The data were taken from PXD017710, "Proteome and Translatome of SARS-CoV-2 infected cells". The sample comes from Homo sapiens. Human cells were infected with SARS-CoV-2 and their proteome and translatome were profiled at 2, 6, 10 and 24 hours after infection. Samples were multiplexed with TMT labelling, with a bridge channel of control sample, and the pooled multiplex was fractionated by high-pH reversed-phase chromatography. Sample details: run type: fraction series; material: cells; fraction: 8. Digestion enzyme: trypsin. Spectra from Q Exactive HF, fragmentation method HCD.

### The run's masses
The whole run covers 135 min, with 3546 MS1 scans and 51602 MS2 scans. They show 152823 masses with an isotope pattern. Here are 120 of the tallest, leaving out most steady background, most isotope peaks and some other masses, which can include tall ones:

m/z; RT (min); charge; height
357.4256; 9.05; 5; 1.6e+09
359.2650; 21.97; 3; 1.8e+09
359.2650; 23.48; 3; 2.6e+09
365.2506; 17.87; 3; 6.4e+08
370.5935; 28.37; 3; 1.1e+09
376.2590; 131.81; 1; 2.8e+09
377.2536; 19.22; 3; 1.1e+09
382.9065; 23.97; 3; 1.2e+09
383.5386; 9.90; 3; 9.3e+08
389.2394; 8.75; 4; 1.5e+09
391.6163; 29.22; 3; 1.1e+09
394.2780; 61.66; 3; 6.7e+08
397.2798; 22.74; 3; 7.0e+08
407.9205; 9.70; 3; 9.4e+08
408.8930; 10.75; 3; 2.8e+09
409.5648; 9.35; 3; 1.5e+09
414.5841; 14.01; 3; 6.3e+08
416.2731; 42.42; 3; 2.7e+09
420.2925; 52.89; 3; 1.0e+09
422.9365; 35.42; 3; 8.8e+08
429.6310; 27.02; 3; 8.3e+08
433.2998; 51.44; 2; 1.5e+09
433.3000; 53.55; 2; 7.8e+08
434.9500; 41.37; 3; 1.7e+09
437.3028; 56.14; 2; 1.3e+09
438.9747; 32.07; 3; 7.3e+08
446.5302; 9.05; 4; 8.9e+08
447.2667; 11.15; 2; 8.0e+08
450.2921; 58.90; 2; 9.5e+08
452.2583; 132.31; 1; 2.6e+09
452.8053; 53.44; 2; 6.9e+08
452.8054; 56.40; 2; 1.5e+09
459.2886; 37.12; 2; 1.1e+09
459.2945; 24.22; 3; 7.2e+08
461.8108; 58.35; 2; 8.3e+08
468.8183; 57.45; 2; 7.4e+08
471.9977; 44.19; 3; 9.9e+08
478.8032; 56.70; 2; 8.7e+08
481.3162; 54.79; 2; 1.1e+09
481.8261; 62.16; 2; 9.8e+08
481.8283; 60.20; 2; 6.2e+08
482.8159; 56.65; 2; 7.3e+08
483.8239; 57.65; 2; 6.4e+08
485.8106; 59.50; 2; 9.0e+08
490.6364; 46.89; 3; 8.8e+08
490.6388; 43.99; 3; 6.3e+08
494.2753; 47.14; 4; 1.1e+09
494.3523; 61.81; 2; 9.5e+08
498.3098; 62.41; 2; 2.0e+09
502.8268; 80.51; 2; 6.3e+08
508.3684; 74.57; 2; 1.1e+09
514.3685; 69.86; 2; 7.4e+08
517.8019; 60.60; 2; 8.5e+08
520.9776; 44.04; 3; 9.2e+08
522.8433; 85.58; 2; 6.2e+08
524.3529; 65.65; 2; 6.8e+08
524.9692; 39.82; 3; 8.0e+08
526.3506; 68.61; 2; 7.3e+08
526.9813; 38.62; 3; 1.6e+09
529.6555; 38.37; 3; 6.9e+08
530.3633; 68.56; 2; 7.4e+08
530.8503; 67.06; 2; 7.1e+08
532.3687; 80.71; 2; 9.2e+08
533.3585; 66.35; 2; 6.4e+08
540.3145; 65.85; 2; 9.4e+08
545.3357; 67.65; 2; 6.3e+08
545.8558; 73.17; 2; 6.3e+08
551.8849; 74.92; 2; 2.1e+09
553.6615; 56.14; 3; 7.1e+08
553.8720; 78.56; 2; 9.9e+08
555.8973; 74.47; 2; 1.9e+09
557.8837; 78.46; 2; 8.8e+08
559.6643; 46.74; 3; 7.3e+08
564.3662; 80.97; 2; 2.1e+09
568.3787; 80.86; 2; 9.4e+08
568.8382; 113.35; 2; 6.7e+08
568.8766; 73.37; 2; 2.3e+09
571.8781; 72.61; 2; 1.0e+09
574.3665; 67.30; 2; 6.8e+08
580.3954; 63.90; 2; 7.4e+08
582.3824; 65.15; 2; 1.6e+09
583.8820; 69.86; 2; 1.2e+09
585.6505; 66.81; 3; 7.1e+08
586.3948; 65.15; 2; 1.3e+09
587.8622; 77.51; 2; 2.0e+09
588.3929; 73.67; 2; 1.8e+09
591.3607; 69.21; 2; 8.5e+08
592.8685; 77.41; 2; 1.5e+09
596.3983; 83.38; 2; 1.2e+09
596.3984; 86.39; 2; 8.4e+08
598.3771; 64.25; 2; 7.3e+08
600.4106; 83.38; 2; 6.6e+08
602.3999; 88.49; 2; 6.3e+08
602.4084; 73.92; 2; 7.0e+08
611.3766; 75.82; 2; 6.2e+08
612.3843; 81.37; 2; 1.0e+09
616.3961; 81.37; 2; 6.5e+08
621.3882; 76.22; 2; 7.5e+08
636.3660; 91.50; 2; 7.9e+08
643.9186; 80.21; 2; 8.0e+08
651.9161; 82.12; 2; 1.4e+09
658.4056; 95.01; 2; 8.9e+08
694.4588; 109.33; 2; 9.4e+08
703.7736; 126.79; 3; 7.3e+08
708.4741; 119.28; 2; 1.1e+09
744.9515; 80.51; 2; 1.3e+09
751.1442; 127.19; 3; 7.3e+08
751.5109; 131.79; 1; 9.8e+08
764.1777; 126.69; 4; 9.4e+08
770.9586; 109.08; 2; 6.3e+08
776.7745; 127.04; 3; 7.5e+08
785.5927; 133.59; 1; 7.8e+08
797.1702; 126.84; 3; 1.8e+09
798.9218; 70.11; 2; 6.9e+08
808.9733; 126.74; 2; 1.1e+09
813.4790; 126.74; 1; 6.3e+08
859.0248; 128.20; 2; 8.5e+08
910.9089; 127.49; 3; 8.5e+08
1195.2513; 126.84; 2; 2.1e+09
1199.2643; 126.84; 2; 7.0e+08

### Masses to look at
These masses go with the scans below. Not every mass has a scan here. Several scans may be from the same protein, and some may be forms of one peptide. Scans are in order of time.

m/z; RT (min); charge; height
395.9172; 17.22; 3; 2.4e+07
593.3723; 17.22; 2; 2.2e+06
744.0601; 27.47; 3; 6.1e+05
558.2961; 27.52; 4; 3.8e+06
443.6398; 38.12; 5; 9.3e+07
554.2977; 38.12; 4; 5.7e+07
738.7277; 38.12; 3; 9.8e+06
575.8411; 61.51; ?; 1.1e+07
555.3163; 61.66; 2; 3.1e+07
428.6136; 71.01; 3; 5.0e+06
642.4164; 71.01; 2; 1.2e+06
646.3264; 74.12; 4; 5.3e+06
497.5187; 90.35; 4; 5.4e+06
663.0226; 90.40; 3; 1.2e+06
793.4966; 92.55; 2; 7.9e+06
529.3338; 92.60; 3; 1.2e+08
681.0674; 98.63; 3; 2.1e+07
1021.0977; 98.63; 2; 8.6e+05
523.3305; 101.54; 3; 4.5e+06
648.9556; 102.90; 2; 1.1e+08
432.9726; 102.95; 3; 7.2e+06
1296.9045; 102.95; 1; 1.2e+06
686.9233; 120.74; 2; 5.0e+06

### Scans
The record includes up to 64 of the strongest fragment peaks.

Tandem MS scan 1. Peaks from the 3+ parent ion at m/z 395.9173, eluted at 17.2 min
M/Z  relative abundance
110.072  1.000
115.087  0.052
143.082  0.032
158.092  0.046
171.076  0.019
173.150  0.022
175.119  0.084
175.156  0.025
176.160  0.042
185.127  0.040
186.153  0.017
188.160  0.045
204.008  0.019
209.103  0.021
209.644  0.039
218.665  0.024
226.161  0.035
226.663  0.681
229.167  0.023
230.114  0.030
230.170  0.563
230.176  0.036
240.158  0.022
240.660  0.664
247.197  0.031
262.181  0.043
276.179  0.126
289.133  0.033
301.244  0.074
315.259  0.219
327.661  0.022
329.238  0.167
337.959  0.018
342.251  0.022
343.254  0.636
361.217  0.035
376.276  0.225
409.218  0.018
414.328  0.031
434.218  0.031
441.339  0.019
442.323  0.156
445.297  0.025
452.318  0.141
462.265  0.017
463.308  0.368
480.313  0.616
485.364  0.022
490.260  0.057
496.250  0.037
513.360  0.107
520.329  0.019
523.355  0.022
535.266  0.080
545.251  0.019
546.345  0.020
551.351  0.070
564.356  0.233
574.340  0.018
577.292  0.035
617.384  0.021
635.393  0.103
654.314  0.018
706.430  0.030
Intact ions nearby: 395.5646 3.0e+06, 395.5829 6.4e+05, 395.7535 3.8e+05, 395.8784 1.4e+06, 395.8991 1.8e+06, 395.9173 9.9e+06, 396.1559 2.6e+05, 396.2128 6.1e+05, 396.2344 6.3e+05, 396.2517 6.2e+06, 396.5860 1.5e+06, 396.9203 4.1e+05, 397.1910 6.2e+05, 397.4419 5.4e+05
Interpreted peaks:
immonium H 110.07
internal AA-CO 115.09
internal AA 143.08
internal HA 209.10
cleaved tag 230.17
b2²⁺ 240.66
b3²⁺ 276.18
a1 315.26
b1 343.25
y1 376.28
y2-H2O 445.30
a2 452.32
y2 463.31
b2 480.31
a3 523.36
y3-H2O 546.35
b3 551.35
y3 564.36
y4-H2O 617.38
y4 635.39
y5 706.43
Sequences that fit:
  (tmt)-LHAATSK(tmt), probability 99%

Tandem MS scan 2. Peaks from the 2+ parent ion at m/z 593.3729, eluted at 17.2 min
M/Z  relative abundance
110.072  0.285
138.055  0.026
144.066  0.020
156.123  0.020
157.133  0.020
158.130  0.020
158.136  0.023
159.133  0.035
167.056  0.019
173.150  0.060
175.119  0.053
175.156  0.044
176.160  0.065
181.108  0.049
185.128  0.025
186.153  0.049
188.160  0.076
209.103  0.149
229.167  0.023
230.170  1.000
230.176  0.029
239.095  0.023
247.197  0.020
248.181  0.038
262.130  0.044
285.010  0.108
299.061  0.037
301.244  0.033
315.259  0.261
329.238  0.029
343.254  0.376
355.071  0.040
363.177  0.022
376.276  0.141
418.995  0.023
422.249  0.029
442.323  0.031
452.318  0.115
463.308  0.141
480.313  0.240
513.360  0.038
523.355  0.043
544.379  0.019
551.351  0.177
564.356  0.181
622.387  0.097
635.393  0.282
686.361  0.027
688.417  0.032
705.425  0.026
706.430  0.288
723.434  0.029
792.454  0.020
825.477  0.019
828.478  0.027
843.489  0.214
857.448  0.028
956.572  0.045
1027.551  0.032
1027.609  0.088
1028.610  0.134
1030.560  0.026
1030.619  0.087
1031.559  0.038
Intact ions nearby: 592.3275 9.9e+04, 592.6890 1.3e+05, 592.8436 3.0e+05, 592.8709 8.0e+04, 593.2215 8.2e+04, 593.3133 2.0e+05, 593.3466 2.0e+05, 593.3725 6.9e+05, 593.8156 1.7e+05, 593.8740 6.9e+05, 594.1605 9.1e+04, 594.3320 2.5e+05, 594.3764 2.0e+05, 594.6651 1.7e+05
The same neutral mass as scan 1, at another charge and at about the same time. Shared peaks include scan 1's b1, b2, b3, y1, y2, y3, y4 and y5.
Interpreted peaks:
immonium H 110.07
internal HA-CO 181.11
internal HA 209.10
cleaved tag 230.17
a1 315.26
b1 343.25
y1 376.28
y6²⁺ 422.25
a2 452.32
y2 463.31
b2 480.31
a3 523.36
b3 551.35
y3 564.36
b4 622.39
y4 635.39
y5-H2O 688.42
b5-H2O 705.43
y5 706.43
b5 723.43
b6-H2O 792.45
y6-H2O 825.48
y6 843.49
Sequences that fit:
  (tmt)-LHAATSK(tmt), probability 99%

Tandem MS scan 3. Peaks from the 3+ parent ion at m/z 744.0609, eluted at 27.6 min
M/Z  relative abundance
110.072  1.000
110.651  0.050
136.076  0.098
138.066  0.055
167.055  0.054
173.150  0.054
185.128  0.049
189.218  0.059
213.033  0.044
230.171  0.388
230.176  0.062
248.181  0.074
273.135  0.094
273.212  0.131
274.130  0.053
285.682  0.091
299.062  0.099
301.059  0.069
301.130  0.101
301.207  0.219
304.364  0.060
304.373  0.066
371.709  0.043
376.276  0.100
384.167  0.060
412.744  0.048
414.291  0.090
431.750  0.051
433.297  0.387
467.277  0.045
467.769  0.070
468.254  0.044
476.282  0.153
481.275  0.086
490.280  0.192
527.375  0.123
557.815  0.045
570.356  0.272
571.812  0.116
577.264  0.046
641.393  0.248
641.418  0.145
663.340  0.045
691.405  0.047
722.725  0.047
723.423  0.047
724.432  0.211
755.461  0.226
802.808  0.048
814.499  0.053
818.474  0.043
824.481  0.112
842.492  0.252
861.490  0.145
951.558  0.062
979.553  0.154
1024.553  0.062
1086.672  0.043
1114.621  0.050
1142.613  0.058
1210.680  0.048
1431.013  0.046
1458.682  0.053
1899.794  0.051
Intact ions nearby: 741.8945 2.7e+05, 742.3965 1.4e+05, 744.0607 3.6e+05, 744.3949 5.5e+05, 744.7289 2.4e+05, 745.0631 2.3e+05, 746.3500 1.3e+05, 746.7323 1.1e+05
Interpreted peaks:
immonium H 110.07
immonium Y 136.08
cleaved tag 230.17
internal HY-CO 273.14
a1 273.21
y3²⁺ 285.68
internal HY 301.13
b1 301.21
y1 376.28
b2 414.29
y2 433.30
b7-H2O²⁺ 481.28
b7²⁺ 490.28
b3 527.38
y3 570.36
b8²⁺ 571.81
y4 641.39
b4 641.42
precursor-CH4SO³⁺ 722.73
y5-CH4SO 724.43
b5 755.46
a6 814.50
b6-H2O 824.48
b6 842.49
y6-CH4SO 861.49
a7 951.56
b7 979.55
y7-CH4SO 1024.55
a8 1114.62
b8 1142.61
y10-NH3 1458.68
Sequences that fit:
  (tmt)-ALLNNSHYYHM(ox)AHGK(tmt), probability 99%

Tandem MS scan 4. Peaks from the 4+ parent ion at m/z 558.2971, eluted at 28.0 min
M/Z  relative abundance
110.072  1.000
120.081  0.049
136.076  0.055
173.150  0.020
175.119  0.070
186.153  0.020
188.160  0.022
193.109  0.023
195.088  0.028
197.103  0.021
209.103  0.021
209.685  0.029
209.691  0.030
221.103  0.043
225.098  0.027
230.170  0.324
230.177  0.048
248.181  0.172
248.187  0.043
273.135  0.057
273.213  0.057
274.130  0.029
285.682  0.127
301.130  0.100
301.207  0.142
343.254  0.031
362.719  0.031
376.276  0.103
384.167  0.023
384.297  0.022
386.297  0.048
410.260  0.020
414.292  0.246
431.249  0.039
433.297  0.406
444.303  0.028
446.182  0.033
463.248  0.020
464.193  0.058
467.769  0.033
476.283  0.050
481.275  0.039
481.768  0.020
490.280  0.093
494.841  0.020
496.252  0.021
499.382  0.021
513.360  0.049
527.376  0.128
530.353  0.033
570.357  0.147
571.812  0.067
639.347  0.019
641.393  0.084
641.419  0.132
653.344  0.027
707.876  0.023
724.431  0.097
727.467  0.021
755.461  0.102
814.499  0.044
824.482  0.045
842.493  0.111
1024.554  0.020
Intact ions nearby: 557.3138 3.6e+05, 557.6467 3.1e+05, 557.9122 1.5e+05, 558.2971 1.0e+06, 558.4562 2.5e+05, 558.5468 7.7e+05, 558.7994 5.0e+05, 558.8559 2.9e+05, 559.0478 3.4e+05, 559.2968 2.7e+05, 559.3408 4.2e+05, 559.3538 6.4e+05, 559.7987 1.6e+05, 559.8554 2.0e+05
The same neutral mass as scan 3, in a different charge state and at about the same time. Recurring here: that scan's b6, b7²⁺, b8²⁺, y1, y2, y3, y3²⁺ and y4.
Interpreted peaks:
immonium H 110.07
immonium Y 136.08
internal HG 195.09
internal SH-CO 197.10
internal AH 209.10
internal SH 225.10
cleaved tag 230.17
internal HY-CO 273.14
a1 273.21
y3²⁺ 285.68
internal HY 301.13
b1 301.21
y1 376.28
a2 386.30
b2 414.29
y6-CH4SO²⁺ 431.25
y2 433.30
y6²⁺ 463.25
internal HYY 464.19
b7-H2O²⁺ 481.28
b7-NH3²⁺ 481.77
b7²⁺ 490.28
a3 499.38
b3 527.38
y3 570.36
b8²⁺ 571.81
y4 641.39
b4 641.42
b9²⁺ 653.34
y5-CH4SO 724.43
a5 727.47
b5 755.46
a6 814.50
b6-H2O 824.48
b6 842.49
y7-CH4SO 1024.55
Sequences that fit:
  (tmt)-ALLNNSHYYHM(ox)AHGK(tmt), probability 99%

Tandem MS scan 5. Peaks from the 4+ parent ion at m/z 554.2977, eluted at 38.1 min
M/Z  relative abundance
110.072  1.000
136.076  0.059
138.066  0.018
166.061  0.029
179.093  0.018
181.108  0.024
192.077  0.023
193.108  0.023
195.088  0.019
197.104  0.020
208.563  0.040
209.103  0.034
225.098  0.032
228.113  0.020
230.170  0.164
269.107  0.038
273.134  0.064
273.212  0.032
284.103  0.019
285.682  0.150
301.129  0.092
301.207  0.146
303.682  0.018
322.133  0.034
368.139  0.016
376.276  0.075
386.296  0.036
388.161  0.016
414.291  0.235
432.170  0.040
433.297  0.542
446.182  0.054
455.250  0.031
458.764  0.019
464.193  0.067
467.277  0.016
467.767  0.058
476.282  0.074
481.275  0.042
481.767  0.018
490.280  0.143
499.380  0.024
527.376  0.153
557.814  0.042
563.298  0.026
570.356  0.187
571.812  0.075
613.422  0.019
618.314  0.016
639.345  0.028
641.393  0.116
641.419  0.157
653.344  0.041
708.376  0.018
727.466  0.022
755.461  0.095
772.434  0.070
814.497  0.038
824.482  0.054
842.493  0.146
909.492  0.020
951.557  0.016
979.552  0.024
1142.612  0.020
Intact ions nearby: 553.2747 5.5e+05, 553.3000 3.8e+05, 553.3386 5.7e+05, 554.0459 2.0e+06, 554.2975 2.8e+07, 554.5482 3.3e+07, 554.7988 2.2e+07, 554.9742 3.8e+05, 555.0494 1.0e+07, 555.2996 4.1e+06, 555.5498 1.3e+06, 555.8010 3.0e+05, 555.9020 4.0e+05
Relative to scan 4, the neutral mass is about 16.00 Da lighter. The peaks in common include scan 4's b7²⁺, b8²⁺, b9²⁺, y1, y2, y3, y3²⁺ and y4. Shifted by that mass, divided by the ion's charge: scan 4's y6²⁺ to 455.25.
Interpreted peaks:
immonium H 110.07
immonium Y 136.08
internal AH-CO 181.11
internal HG 195.09
internal SH-CO 197.10
internal AH 209.10
internal SH 225.10
cleaved tag 230.17
internal HM 269.11
internal HY-CO 273.13
a1 273.21
y3²⁺ 285.68
internal HY 301.13
b1 301.21
y1 376.28
a2 386.30
internal SHY 388.16
b2 414.29
internal YHM 432.17
y2 433.30
y6²⁺ 455.25
internal HYY 464.19
b7-H2O²⁺ 481.28
b7-NH3²⁺ 481.77
b7²⁺ 490.28
a3 499.38
b3 527.38
b8-NH3²⁺ 563.30
y3 570.36
b8²⁺ 571.81
a4 613.42
y8²⁺ 618.31
y4 641.39
b4 641.42
b9²⁺ 653.34
a5 727.47
b5 755.46
y5 772.43
a6 814.50
b6-H2O 824.48
b6 842.49
y6 909.49
a7 951.56
b7 979.55
b8 1142.61
Sequences that fit:
  (tmt)-ALLNNSHYYHMAHGK(tmt), probability 99%

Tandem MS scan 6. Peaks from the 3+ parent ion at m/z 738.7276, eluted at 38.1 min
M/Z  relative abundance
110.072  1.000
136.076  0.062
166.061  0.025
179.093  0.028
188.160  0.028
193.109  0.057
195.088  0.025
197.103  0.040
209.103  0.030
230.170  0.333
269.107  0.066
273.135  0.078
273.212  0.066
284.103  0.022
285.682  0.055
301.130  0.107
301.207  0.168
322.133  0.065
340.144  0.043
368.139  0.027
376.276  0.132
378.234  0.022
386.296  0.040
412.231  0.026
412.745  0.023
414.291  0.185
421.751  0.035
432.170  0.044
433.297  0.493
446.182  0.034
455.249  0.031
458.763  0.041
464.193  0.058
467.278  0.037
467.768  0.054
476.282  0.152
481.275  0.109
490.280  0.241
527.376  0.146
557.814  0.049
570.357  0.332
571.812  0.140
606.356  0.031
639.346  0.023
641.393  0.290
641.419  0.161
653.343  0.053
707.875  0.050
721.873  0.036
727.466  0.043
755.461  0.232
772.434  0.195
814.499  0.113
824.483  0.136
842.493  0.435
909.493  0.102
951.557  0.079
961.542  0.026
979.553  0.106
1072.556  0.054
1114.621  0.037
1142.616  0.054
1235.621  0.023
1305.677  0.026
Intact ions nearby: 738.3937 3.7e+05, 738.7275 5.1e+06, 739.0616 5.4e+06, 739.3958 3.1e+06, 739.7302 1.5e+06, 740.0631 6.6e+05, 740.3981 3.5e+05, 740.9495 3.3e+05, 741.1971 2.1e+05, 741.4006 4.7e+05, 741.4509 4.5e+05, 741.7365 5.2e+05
The same neutral mass as scan 5, at another charge and at about the same time. The peaks in common include that scan's y1, y2, y3, y3²⁺, y4, y5, y6 and y6²⁺.
Interpreted peaks:
immonium H 110.07
immonium Y 136.08
internal HG 195.09
internal AH 209.10
cleaved tag 230.17
internal HM 269.11
internal HY-CO 273.14
a1 273.21
y3²⁺ 285.68
internal HY 301.13
b1 301.21
internal HMA 340.14
y1 376.28
a2 386.30
b2 414.29
internal YHM 432.17
y2 433.30
y6²⁺ 455.25
internal HYY 464.19
b7-H2O²⁺ 481.28
b7²⁺ 490.28
b3 527.38
y3 570.36
b8²⁺ 571.81
y4 641.39
b4 641.42
b9²⁺ 653.34
b10²⁺ 721.87
a5 727.47
b5 755.46
y5 772.43
a6 814.50
b6-H2O 824.48
b6 842.49
y6 909.49
a7 951.56
b7-H2O 961.54
b7 979.55
y7 1072.56
a8 1114.62
b8 1142.62
y8 1235.62
b9 1305.68
Sequences that fit:
  (tmt)-ALLNNSHYYHMAHGK(tmt), probability 99%

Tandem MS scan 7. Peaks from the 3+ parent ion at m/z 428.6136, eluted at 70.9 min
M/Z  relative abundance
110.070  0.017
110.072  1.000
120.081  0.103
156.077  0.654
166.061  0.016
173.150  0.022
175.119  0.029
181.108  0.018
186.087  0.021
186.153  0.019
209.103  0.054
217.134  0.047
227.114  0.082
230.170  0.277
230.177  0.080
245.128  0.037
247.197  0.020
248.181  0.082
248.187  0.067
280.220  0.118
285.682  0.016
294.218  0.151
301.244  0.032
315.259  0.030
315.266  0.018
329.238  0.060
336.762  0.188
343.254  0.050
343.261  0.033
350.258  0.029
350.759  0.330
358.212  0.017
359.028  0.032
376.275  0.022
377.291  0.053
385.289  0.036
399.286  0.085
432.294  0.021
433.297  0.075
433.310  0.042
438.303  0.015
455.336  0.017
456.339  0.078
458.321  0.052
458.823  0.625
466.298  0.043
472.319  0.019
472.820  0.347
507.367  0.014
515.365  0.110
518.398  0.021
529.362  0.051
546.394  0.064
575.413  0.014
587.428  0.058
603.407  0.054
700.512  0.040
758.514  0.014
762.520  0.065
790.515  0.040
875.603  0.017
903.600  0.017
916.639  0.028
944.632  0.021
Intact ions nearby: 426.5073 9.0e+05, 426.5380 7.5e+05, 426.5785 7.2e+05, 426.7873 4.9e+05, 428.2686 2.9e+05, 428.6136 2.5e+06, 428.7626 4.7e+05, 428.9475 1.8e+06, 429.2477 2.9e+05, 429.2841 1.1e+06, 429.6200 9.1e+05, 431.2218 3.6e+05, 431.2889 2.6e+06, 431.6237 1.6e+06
Interpreted peaks:
immonium H 110.07
immonium F 120.08
y1 156.08
y2-H2O 209.10
internal PF-CO 217.13
y2 227.11
cleaved tag 230.17
internal PF 245.13
b1²⁺ 294.22
b2²⁺ 350.76
internal LPF 358.21
b3²⁺ 399.29
b4²⁺ 472.82
b5²⁺ 529.36
b1 587.43
b2 700.51
a4 916.64
b4 944.63
Sequences that fit:
  (tmt)-K(tmt)LPFLAH, probability 95%

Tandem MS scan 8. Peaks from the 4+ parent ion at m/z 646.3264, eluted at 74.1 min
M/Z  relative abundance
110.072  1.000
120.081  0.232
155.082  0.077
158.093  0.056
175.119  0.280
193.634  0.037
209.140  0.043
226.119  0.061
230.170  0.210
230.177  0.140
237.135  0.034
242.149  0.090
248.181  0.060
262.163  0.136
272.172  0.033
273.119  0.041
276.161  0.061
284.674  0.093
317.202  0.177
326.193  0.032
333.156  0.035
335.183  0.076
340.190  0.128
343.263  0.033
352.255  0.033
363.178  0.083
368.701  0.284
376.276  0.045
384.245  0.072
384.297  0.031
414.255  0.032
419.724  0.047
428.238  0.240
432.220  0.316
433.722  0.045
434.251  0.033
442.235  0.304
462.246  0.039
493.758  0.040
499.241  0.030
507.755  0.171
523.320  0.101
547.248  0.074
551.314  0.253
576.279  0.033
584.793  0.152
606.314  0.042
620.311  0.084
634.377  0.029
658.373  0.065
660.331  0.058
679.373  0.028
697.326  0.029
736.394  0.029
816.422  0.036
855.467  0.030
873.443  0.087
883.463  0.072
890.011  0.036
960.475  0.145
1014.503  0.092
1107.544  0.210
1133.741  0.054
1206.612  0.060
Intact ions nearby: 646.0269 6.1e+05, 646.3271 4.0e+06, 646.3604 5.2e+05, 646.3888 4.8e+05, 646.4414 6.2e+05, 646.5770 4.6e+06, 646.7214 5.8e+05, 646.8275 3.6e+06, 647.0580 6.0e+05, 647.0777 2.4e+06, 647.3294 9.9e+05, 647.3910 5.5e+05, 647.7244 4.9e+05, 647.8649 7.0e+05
Interpreted peaks:
immonium H 110.07
immonium F 120.08
internal PG 155.08
y1-NH3 158.09
y1 175.12
internal HV-CO 209.14
internal PGA 226.12
cleaved tag 230.17
internal HV 237.14
y2-NH3 273.12
b3²⁺ 276.16
b1 317.20
internal QGF 333.16
b4²⁺ 340.19
internal PHQ 363.18
b5²⁺ 368.70
b2 414.26
y4 432.22
b6-NH3²⁺ 433.72
b6²⁺ 442.24
internal PGAHV 462.25
b7-NH3²⁺ 499.24
b7²⁺ 507.76
a3 523.32
y5 547.25
b3 551.31
b9-NH3²⁺ 576.28
b9²⁺ 584.79
b10²⁺ 620.31
y6 660.33
b4 679.37
b5 736.39
y8 816.42
a6 855.47
y9 873.44
b6 883.46
y10 960.48
b7 1014.50
y11 1107.54
y12 1206.61
Sequences that fit:
  (tmt)-SPHQGFMPGAHVFSGGVLDAADR, probability 99%

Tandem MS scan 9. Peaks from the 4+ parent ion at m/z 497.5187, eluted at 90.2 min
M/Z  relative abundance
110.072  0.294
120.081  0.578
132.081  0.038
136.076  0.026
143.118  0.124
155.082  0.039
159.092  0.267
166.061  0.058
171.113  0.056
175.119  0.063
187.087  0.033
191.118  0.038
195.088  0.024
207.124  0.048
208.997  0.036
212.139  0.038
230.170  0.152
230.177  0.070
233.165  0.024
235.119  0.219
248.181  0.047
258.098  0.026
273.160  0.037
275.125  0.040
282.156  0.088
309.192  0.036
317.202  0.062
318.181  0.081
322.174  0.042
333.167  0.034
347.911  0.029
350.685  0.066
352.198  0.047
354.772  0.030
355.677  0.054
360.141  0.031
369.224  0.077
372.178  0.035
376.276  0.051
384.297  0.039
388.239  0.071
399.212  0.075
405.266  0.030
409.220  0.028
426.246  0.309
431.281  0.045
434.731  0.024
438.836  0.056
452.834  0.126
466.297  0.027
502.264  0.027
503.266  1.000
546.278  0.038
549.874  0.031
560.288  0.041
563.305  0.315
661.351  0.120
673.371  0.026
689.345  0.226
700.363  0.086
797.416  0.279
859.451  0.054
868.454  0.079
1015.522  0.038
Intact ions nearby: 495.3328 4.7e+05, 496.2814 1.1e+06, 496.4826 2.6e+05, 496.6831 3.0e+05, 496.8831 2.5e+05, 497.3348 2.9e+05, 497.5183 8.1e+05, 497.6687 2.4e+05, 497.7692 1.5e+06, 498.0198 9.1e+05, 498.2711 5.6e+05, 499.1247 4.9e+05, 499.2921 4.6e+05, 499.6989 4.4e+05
Interpreted peaks:
immonium H 110.07
immonium F 120.08
internal LG-CO 143.12
internal GP 155.08
immonium W 159.09
internal LG 171.11
y1 175.12
internal HG 195.09
internal PH-CO 207.12
cleaved tag 230.17
internal PH 235.12
internal HH 275.13
y5²⁺ 282.16
b1 317.20
internal GLF 318.18
y6²⁺ 350.69
y3-NH3 352.20
y3 369.22
internal PHH 372.18
b2 388.24
y7²⁺ 399.21
y4-NH3 409.22
y4 426.25
y8²⁺ 434.73
b3 503.27
y5-NH3 546.28
y5 563.31
a4 661.35
b4 689.35
y6 700.36
y7 797.42
b6 859.45
y8 868.45
y9 1015.52
Sequences that fit:
  (tmt)-SADWLGLFAPHHGPPR, probability 99%

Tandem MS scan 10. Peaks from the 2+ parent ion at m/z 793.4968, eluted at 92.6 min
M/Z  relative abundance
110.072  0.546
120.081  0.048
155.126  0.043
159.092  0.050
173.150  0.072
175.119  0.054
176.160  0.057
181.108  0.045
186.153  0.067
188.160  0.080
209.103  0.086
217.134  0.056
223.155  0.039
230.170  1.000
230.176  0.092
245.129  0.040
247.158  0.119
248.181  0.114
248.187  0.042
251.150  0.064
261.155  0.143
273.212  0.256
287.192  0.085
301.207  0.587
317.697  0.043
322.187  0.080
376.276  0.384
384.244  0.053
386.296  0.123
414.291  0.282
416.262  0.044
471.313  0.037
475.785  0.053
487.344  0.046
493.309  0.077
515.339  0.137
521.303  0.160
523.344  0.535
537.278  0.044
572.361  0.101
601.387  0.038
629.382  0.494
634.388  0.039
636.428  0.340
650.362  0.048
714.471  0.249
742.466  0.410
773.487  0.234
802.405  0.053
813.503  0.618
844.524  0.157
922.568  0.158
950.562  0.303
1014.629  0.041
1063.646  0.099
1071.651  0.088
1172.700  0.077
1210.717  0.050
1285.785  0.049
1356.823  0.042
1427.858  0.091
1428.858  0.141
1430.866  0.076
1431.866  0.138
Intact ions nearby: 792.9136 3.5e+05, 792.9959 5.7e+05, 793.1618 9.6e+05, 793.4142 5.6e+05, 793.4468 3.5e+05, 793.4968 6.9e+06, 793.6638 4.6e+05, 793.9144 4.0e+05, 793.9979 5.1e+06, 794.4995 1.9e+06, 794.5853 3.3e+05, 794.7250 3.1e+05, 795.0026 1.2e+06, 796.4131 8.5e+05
Interpreted peaks:
immonium H 110.07
immonium F 120.08
internal AH-CO 181.11
internal AH 209.10
internal HL-CO 223.16
cleaved tag 230.17
internal HL 251.15
a1 273.21
b1 301.21
internal IAH 322.19
y1 376.28
a2 386.30
b2 414.29
b8²⁺ 475.79
a3 487.34
b3 515.34
y2 523.34
b4 572.36
a5 601.39
b5 629.38
y10-H2O²⁺ 634.39
y3 636.43
a6 714.47
b6 742.47
y4 773.49
b7 813.50
y5 844.52
a8 922.57
b8 950.56
y7 1014.63
b9 1063.65
y8 1071.65
y9 1172.70
b10 1210.72
y10 1285.79
Sequences that fit:
  (tmt)-ALTGGIAHLFK(tmt), probability 99%

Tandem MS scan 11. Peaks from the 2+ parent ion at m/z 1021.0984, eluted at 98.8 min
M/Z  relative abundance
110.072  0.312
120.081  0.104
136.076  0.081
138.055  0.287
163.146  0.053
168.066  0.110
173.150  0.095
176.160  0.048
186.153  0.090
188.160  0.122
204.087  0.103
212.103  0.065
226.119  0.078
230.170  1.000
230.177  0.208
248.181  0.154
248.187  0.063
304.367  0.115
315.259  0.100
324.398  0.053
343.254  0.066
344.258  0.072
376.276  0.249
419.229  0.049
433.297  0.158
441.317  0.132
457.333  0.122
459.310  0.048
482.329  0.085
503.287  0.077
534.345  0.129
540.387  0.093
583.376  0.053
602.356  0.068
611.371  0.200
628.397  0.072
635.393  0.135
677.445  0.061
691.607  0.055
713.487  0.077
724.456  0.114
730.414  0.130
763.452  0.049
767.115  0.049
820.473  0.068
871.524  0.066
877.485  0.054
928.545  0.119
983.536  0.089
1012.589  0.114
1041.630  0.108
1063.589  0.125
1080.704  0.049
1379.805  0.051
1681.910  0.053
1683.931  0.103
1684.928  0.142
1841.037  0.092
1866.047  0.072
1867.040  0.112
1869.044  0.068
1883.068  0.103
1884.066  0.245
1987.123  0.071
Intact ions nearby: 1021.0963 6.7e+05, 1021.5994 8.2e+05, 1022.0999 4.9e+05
Interpreted peaks:
immonium F 120.08
immonium Y 136.08
cleaved tag 230.17
a1 315.26
b1 343.25
y1 376.28
y2 433.30
b2-NH3 482.33
y3 534.35
b8-H2O²⁺ 602.36
b3 628.40
y4 635.39
b4-NH3 724.46
y5 763.45
y6 820.47
b5-NH3 871.52
b6-NH3 928.55
y7 983.54
precursor-NH3²⁺ 1012.59
b7-NH3 1041.63
y13-NH3 1681.91
Sequences that fit:
  (tmt)-LREIFGLYGQTTGK(tmt), probability 99%

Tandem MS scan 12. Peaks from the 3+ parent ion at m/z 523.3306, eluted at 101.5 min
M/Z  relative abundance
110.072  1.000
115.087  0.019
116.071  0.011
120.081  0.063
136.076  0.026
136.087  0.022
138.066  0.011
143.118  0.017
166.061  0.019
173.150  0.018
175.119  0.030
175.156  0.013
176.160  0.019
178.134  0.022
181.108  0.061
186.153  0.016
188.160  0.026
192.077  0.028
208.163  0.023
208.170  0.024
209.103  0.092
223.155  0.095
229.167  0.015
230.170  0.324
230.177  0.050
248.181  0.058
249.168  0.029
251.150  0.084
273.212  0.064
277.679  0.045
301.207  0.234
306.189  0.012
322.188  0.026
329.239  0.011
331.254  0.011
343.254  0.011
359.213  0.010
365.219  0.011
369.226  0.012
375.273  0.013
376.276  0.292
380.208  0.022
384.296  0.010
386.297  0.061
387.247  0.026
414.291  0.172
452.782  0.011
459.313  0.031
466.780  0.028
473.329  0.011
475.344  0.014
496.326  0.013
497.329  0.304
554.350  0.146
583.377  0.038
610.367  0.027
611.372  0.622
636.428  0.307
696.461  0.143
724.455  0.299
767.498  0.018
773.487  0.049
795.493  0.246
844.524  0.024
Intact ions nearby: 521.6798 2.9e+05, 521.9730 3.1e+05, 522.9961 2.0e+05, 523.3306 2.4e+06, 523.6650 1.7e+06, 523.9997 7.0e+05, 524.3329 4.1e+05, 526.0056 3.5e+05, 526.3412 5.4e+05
Against scan 10, the neutral mass is about 18.01 Da lighter. The peaks in common include scan 10's b1, b2, y1, y3, y4 and y5. Shifted by that mass: scan 10's b3 to 497.33, b4 to 554.35, b5 to 611.37, b6 to 724.46, b7 to 795.49.
Interpreted peaks:
immonium H 110.07
immonium F 120.08
internal AH-CO 181.11
internal AH 209.10
internal HL-CO 223.16
cleaved tag 230.17
internal HL 251.15
a1 273.21
b1 301.21
internal IAH 322.19
y1 376.28
a2 386.30
y4²⁺ 387.25
b2 414.29
b8²⁺ 466.78
b3 497.33
b4 554.35
a5 583.38
b5 611.37
y3 636.43
a6 696.46
b6 724.46
a7 767.50
y4 773.49
b7 795.49
y5 844.52
Sequences that fit:
  (tmt)-ALT(-h2o)GGIAHLFK(tmt), probability 90%

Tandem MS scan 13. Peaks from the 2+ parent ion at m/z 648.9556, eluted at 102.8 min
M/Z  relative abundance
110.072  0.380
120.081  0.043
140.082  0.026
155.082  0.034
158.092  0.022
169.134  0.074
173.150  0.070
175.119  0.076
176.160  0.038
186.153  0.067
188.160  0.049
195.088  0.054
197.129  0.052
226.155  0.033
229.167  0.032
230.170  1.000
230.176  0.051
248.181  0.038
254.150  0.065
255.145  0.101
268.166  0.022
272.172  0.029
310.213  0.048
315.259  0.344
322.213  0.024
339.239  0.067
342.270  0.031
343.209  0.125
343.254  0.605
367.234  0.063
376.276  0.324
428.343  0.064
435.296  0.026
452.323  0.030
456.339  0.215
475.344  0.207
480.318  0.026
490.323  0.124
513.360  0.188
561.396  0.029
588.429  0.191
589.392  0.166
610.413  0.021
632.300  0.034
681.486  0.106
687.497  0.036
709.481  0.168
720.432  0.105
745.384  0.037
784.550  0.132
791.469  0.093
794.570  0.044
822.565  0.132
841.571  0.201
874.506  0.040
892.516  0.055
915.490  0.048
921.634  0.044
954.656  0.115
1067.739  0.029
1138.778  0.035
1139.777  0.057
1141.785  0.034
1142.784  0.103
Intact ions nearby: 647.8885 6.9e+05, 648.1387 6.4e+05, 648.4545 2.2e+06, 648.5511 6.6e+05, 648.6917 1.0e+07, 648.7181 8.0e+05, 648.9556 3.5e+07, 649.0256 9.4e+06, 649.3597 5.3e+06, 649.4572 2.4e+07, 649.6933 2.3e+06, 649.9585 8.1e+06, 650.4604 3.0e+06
Interpreted peaks:
internal GP 155.08
internal PV-CO 169.13
internal PV 197.13
cleaved tag 230.17
internal GPV 254.15
internal LGP 268.17
internal PVL 310.21
a1 315.26
b1 343.25
internal LGPV 367.23
y1 376.28
a2 428.34
b2 456.34
y2 475.34
b3 513.36
y3 588.43
b4 610.41
a5 681.49
y4 687.50
b5 709.48
y5 784.55
a6 794.57
b6 822.57
y6 841.57
b7 921.63
y7 954.66
Sequences that fit:
  (tmt)-LLGPVLVK(tmt), probability 99%
Probably mixed in: (tmt)-IFVMATHGLLSSDAPR (3+), giving y1 175.12, y2 272.17, y3 343.21, b2 490.32, b3 589.39, y6 632.30, b4 720.43, y7 745.38, b5 791.47, b6 892.52, y9 915.49

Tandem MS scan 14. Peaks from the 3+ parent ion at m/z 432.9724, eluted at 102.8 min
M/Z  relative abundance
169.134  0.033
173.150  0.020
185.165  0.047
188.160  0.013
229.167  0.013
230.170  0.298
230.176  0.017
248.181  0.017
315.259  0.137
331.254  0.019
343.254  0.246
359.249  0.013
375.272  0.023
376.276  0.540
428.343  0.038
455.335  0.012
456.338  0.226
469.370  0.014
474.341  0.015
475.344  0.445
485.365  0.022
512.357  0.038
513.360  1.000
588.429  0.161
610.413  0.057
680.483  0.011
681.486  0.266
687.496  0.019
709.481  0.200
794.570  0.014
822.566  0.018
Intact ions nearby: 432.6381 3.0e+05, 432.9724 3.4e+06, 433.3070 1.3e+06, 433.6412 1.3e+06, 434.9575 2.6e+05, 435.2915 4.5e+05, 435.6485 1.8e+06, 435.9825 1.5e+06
Same neutral mass as scan 13, at another charge and at about the same time. The peaks in common include that scan's b3, b4, b5, b6, y1, y2, y3 and y4.
Interpreted peaks:
cleaved tag 230.17
a1 315.26
b1 343.25
y1-NH3 359.25
y1 376.28
a2 428.34
b2 456.34
y2 475.34
a3 485.37
b3 513.36
y3 588.43
b4 610.41
a5 681.49
y4 687.50
b5 709.48
a6 794.57
b6 822.57
Sequences that fit:
  (tmt)-LLGPVLVK(tmt), probability 99%

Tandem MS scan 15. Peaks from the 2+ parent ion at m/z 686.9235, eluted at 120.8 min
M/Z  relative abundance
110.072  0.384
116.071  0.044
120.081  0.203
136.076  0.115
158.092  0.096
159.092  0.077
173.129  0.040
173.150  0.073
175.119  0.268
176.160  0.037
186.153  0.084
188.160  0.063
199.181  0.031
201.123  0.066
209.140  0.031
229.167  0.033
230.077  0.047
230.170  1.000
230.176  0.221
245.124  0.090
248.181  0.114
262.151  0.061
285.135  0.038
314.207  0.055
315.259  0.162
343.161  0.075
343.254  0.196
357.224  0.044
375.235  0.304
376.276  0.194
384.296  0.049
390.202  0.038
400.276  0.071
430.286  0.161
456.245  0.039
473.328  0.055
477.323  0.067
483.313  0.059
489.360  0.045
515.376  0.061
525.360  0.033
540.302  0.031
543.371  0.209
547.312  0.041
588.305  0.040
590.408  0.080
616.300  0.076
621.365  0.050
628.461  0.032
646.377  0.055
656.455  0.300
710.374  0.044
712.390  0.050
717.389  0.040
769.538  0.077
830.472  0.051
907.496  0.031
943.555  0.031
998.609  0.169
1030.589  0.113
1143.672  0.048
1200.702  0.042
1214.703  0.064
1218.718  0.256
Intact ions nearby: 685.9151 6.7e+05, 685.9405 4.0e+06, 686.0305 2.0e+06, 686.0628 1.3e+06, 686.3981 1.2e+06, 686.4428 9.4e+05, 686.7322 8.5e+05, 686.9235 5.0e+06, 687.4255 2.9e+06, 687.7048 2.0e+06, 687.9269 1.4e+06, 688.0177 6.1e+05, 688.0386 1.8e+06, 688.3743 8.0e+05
Interpreted peaks:
y1-NH3 158.09
y1 175.12
cleaved tag 230.17
y2-NH3 245.12
y2 262.15
internal SLL 314.21
a1 315.26
internal LND 343.16
b1 343.25
y3-H2O 357.22
y3 375.24
b2 430.29
internal LLND 456.25
a3 515.38
b3-H2O 525.36
b3 543.37
a4 628.46
b4 656.46
y6 717.39
b5 769.54
y7 830.47
y8 943.56
b7 998.61
y9 1030.59
Sequences that fit:
  (tmt)-LSLLLNDISR, probability 99%

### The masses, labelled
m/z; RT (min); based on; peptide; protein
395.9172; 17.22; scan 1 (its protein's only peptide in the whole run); (tmt)-LHAATSK(tmt); ATP6V1C1 (rests on one peptide)
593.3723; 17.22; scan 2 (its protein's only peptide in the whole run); (tmt)-LHAATSK(tmt); ATP6V1C1 (rests on one peptide)
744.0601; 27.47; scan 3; (tmt)-ALLNNSHYYHM(ox)AHGK(tmt); DLD
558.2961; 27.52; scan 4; (tmt)-ALLNNSHYYHM(ox)AHGK(tmt); DLD
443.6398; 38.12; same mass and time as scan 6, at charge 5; (tmt)-ALLNNSHYYHMAHGK(tmt); DLD
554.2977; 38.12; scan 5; (tmt)-ALLNNSHYYHMAHGK(tmt); DLD
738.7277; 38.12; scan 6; (tmt)-ALLNNSHYYHMAHGK(tmt); DLD
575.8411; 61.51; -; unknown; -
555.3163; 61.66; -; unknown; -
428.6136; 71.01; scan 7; (tmt)-K(tmt)LPFLAH; TRIP13
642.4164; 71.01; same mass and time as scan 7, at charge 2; (tmt)-K(tmt)LPFLAH; TRIP13
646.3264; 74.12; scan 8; (tmt)-SPHQGFMPGAHVFSGGVLDAADR; NUDT19
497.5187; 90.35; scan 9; (tmt)-SADWLGLFAPHHGPPR; NUDT19
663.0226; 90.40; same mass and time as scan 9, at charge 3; (tmt)-SADWLGLFAPHHGPPR; NUDT19
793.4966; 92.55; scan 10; (tmt)-ALTGGIAHLFK(tmt); DLD
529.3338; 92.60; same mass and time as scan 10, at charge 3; (tmt)-ALTGGIAHLFK(tmt); DLD
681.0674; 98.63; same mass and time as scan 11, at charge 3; (tmt)-LREIFGLYGQTTGK(tmt); SAR1A
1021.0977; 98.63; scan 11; (tmt)-LREIFGLYGQTTGK(tmt); SAR1A
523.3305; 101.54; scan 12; (tmt)-ALT(-h2o)GGIAHLFK(tmt); DLD
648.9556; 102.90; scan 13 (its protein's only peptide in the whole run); (tmt)-LLGPVLVK(tmt); PFDN6 (rests on one peptide)
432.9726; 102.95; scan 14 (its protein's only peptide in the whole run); (tmt)-LLGPVLVK(tmt); PFDN6 (rests on one peptide)
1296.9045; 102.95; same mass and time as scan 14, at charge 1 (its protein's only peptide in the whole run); (tmt)-LLGPVLVK(tmt); PFDN6 (rests on one peptide)
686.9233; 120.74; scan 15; (tmt)-LSLLLNDISR; TRIP13

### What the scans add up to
- Scans 3, 4, 5, 6, 10 and 12: 2 peptides of Dihydrolipoyl dehydrogenase, mitochondrial (DLD, P09622). These scans cover residues 90-104 and 133-143 of its 509 residues.
- Scans 7 and 15: 2 peptides of Pachytene checkpoint protein 2 homolog (TRIP13, Q15645). These scans cover residues 369-378 and 390-396 of its 432 residues.
- Scans 8 and 9: 2 peptides of Acyl-coenzyme A diphosphatase NUDT19 (NUDT19, A8MXV4). These scans cover residues 50-88 of its 375 residues.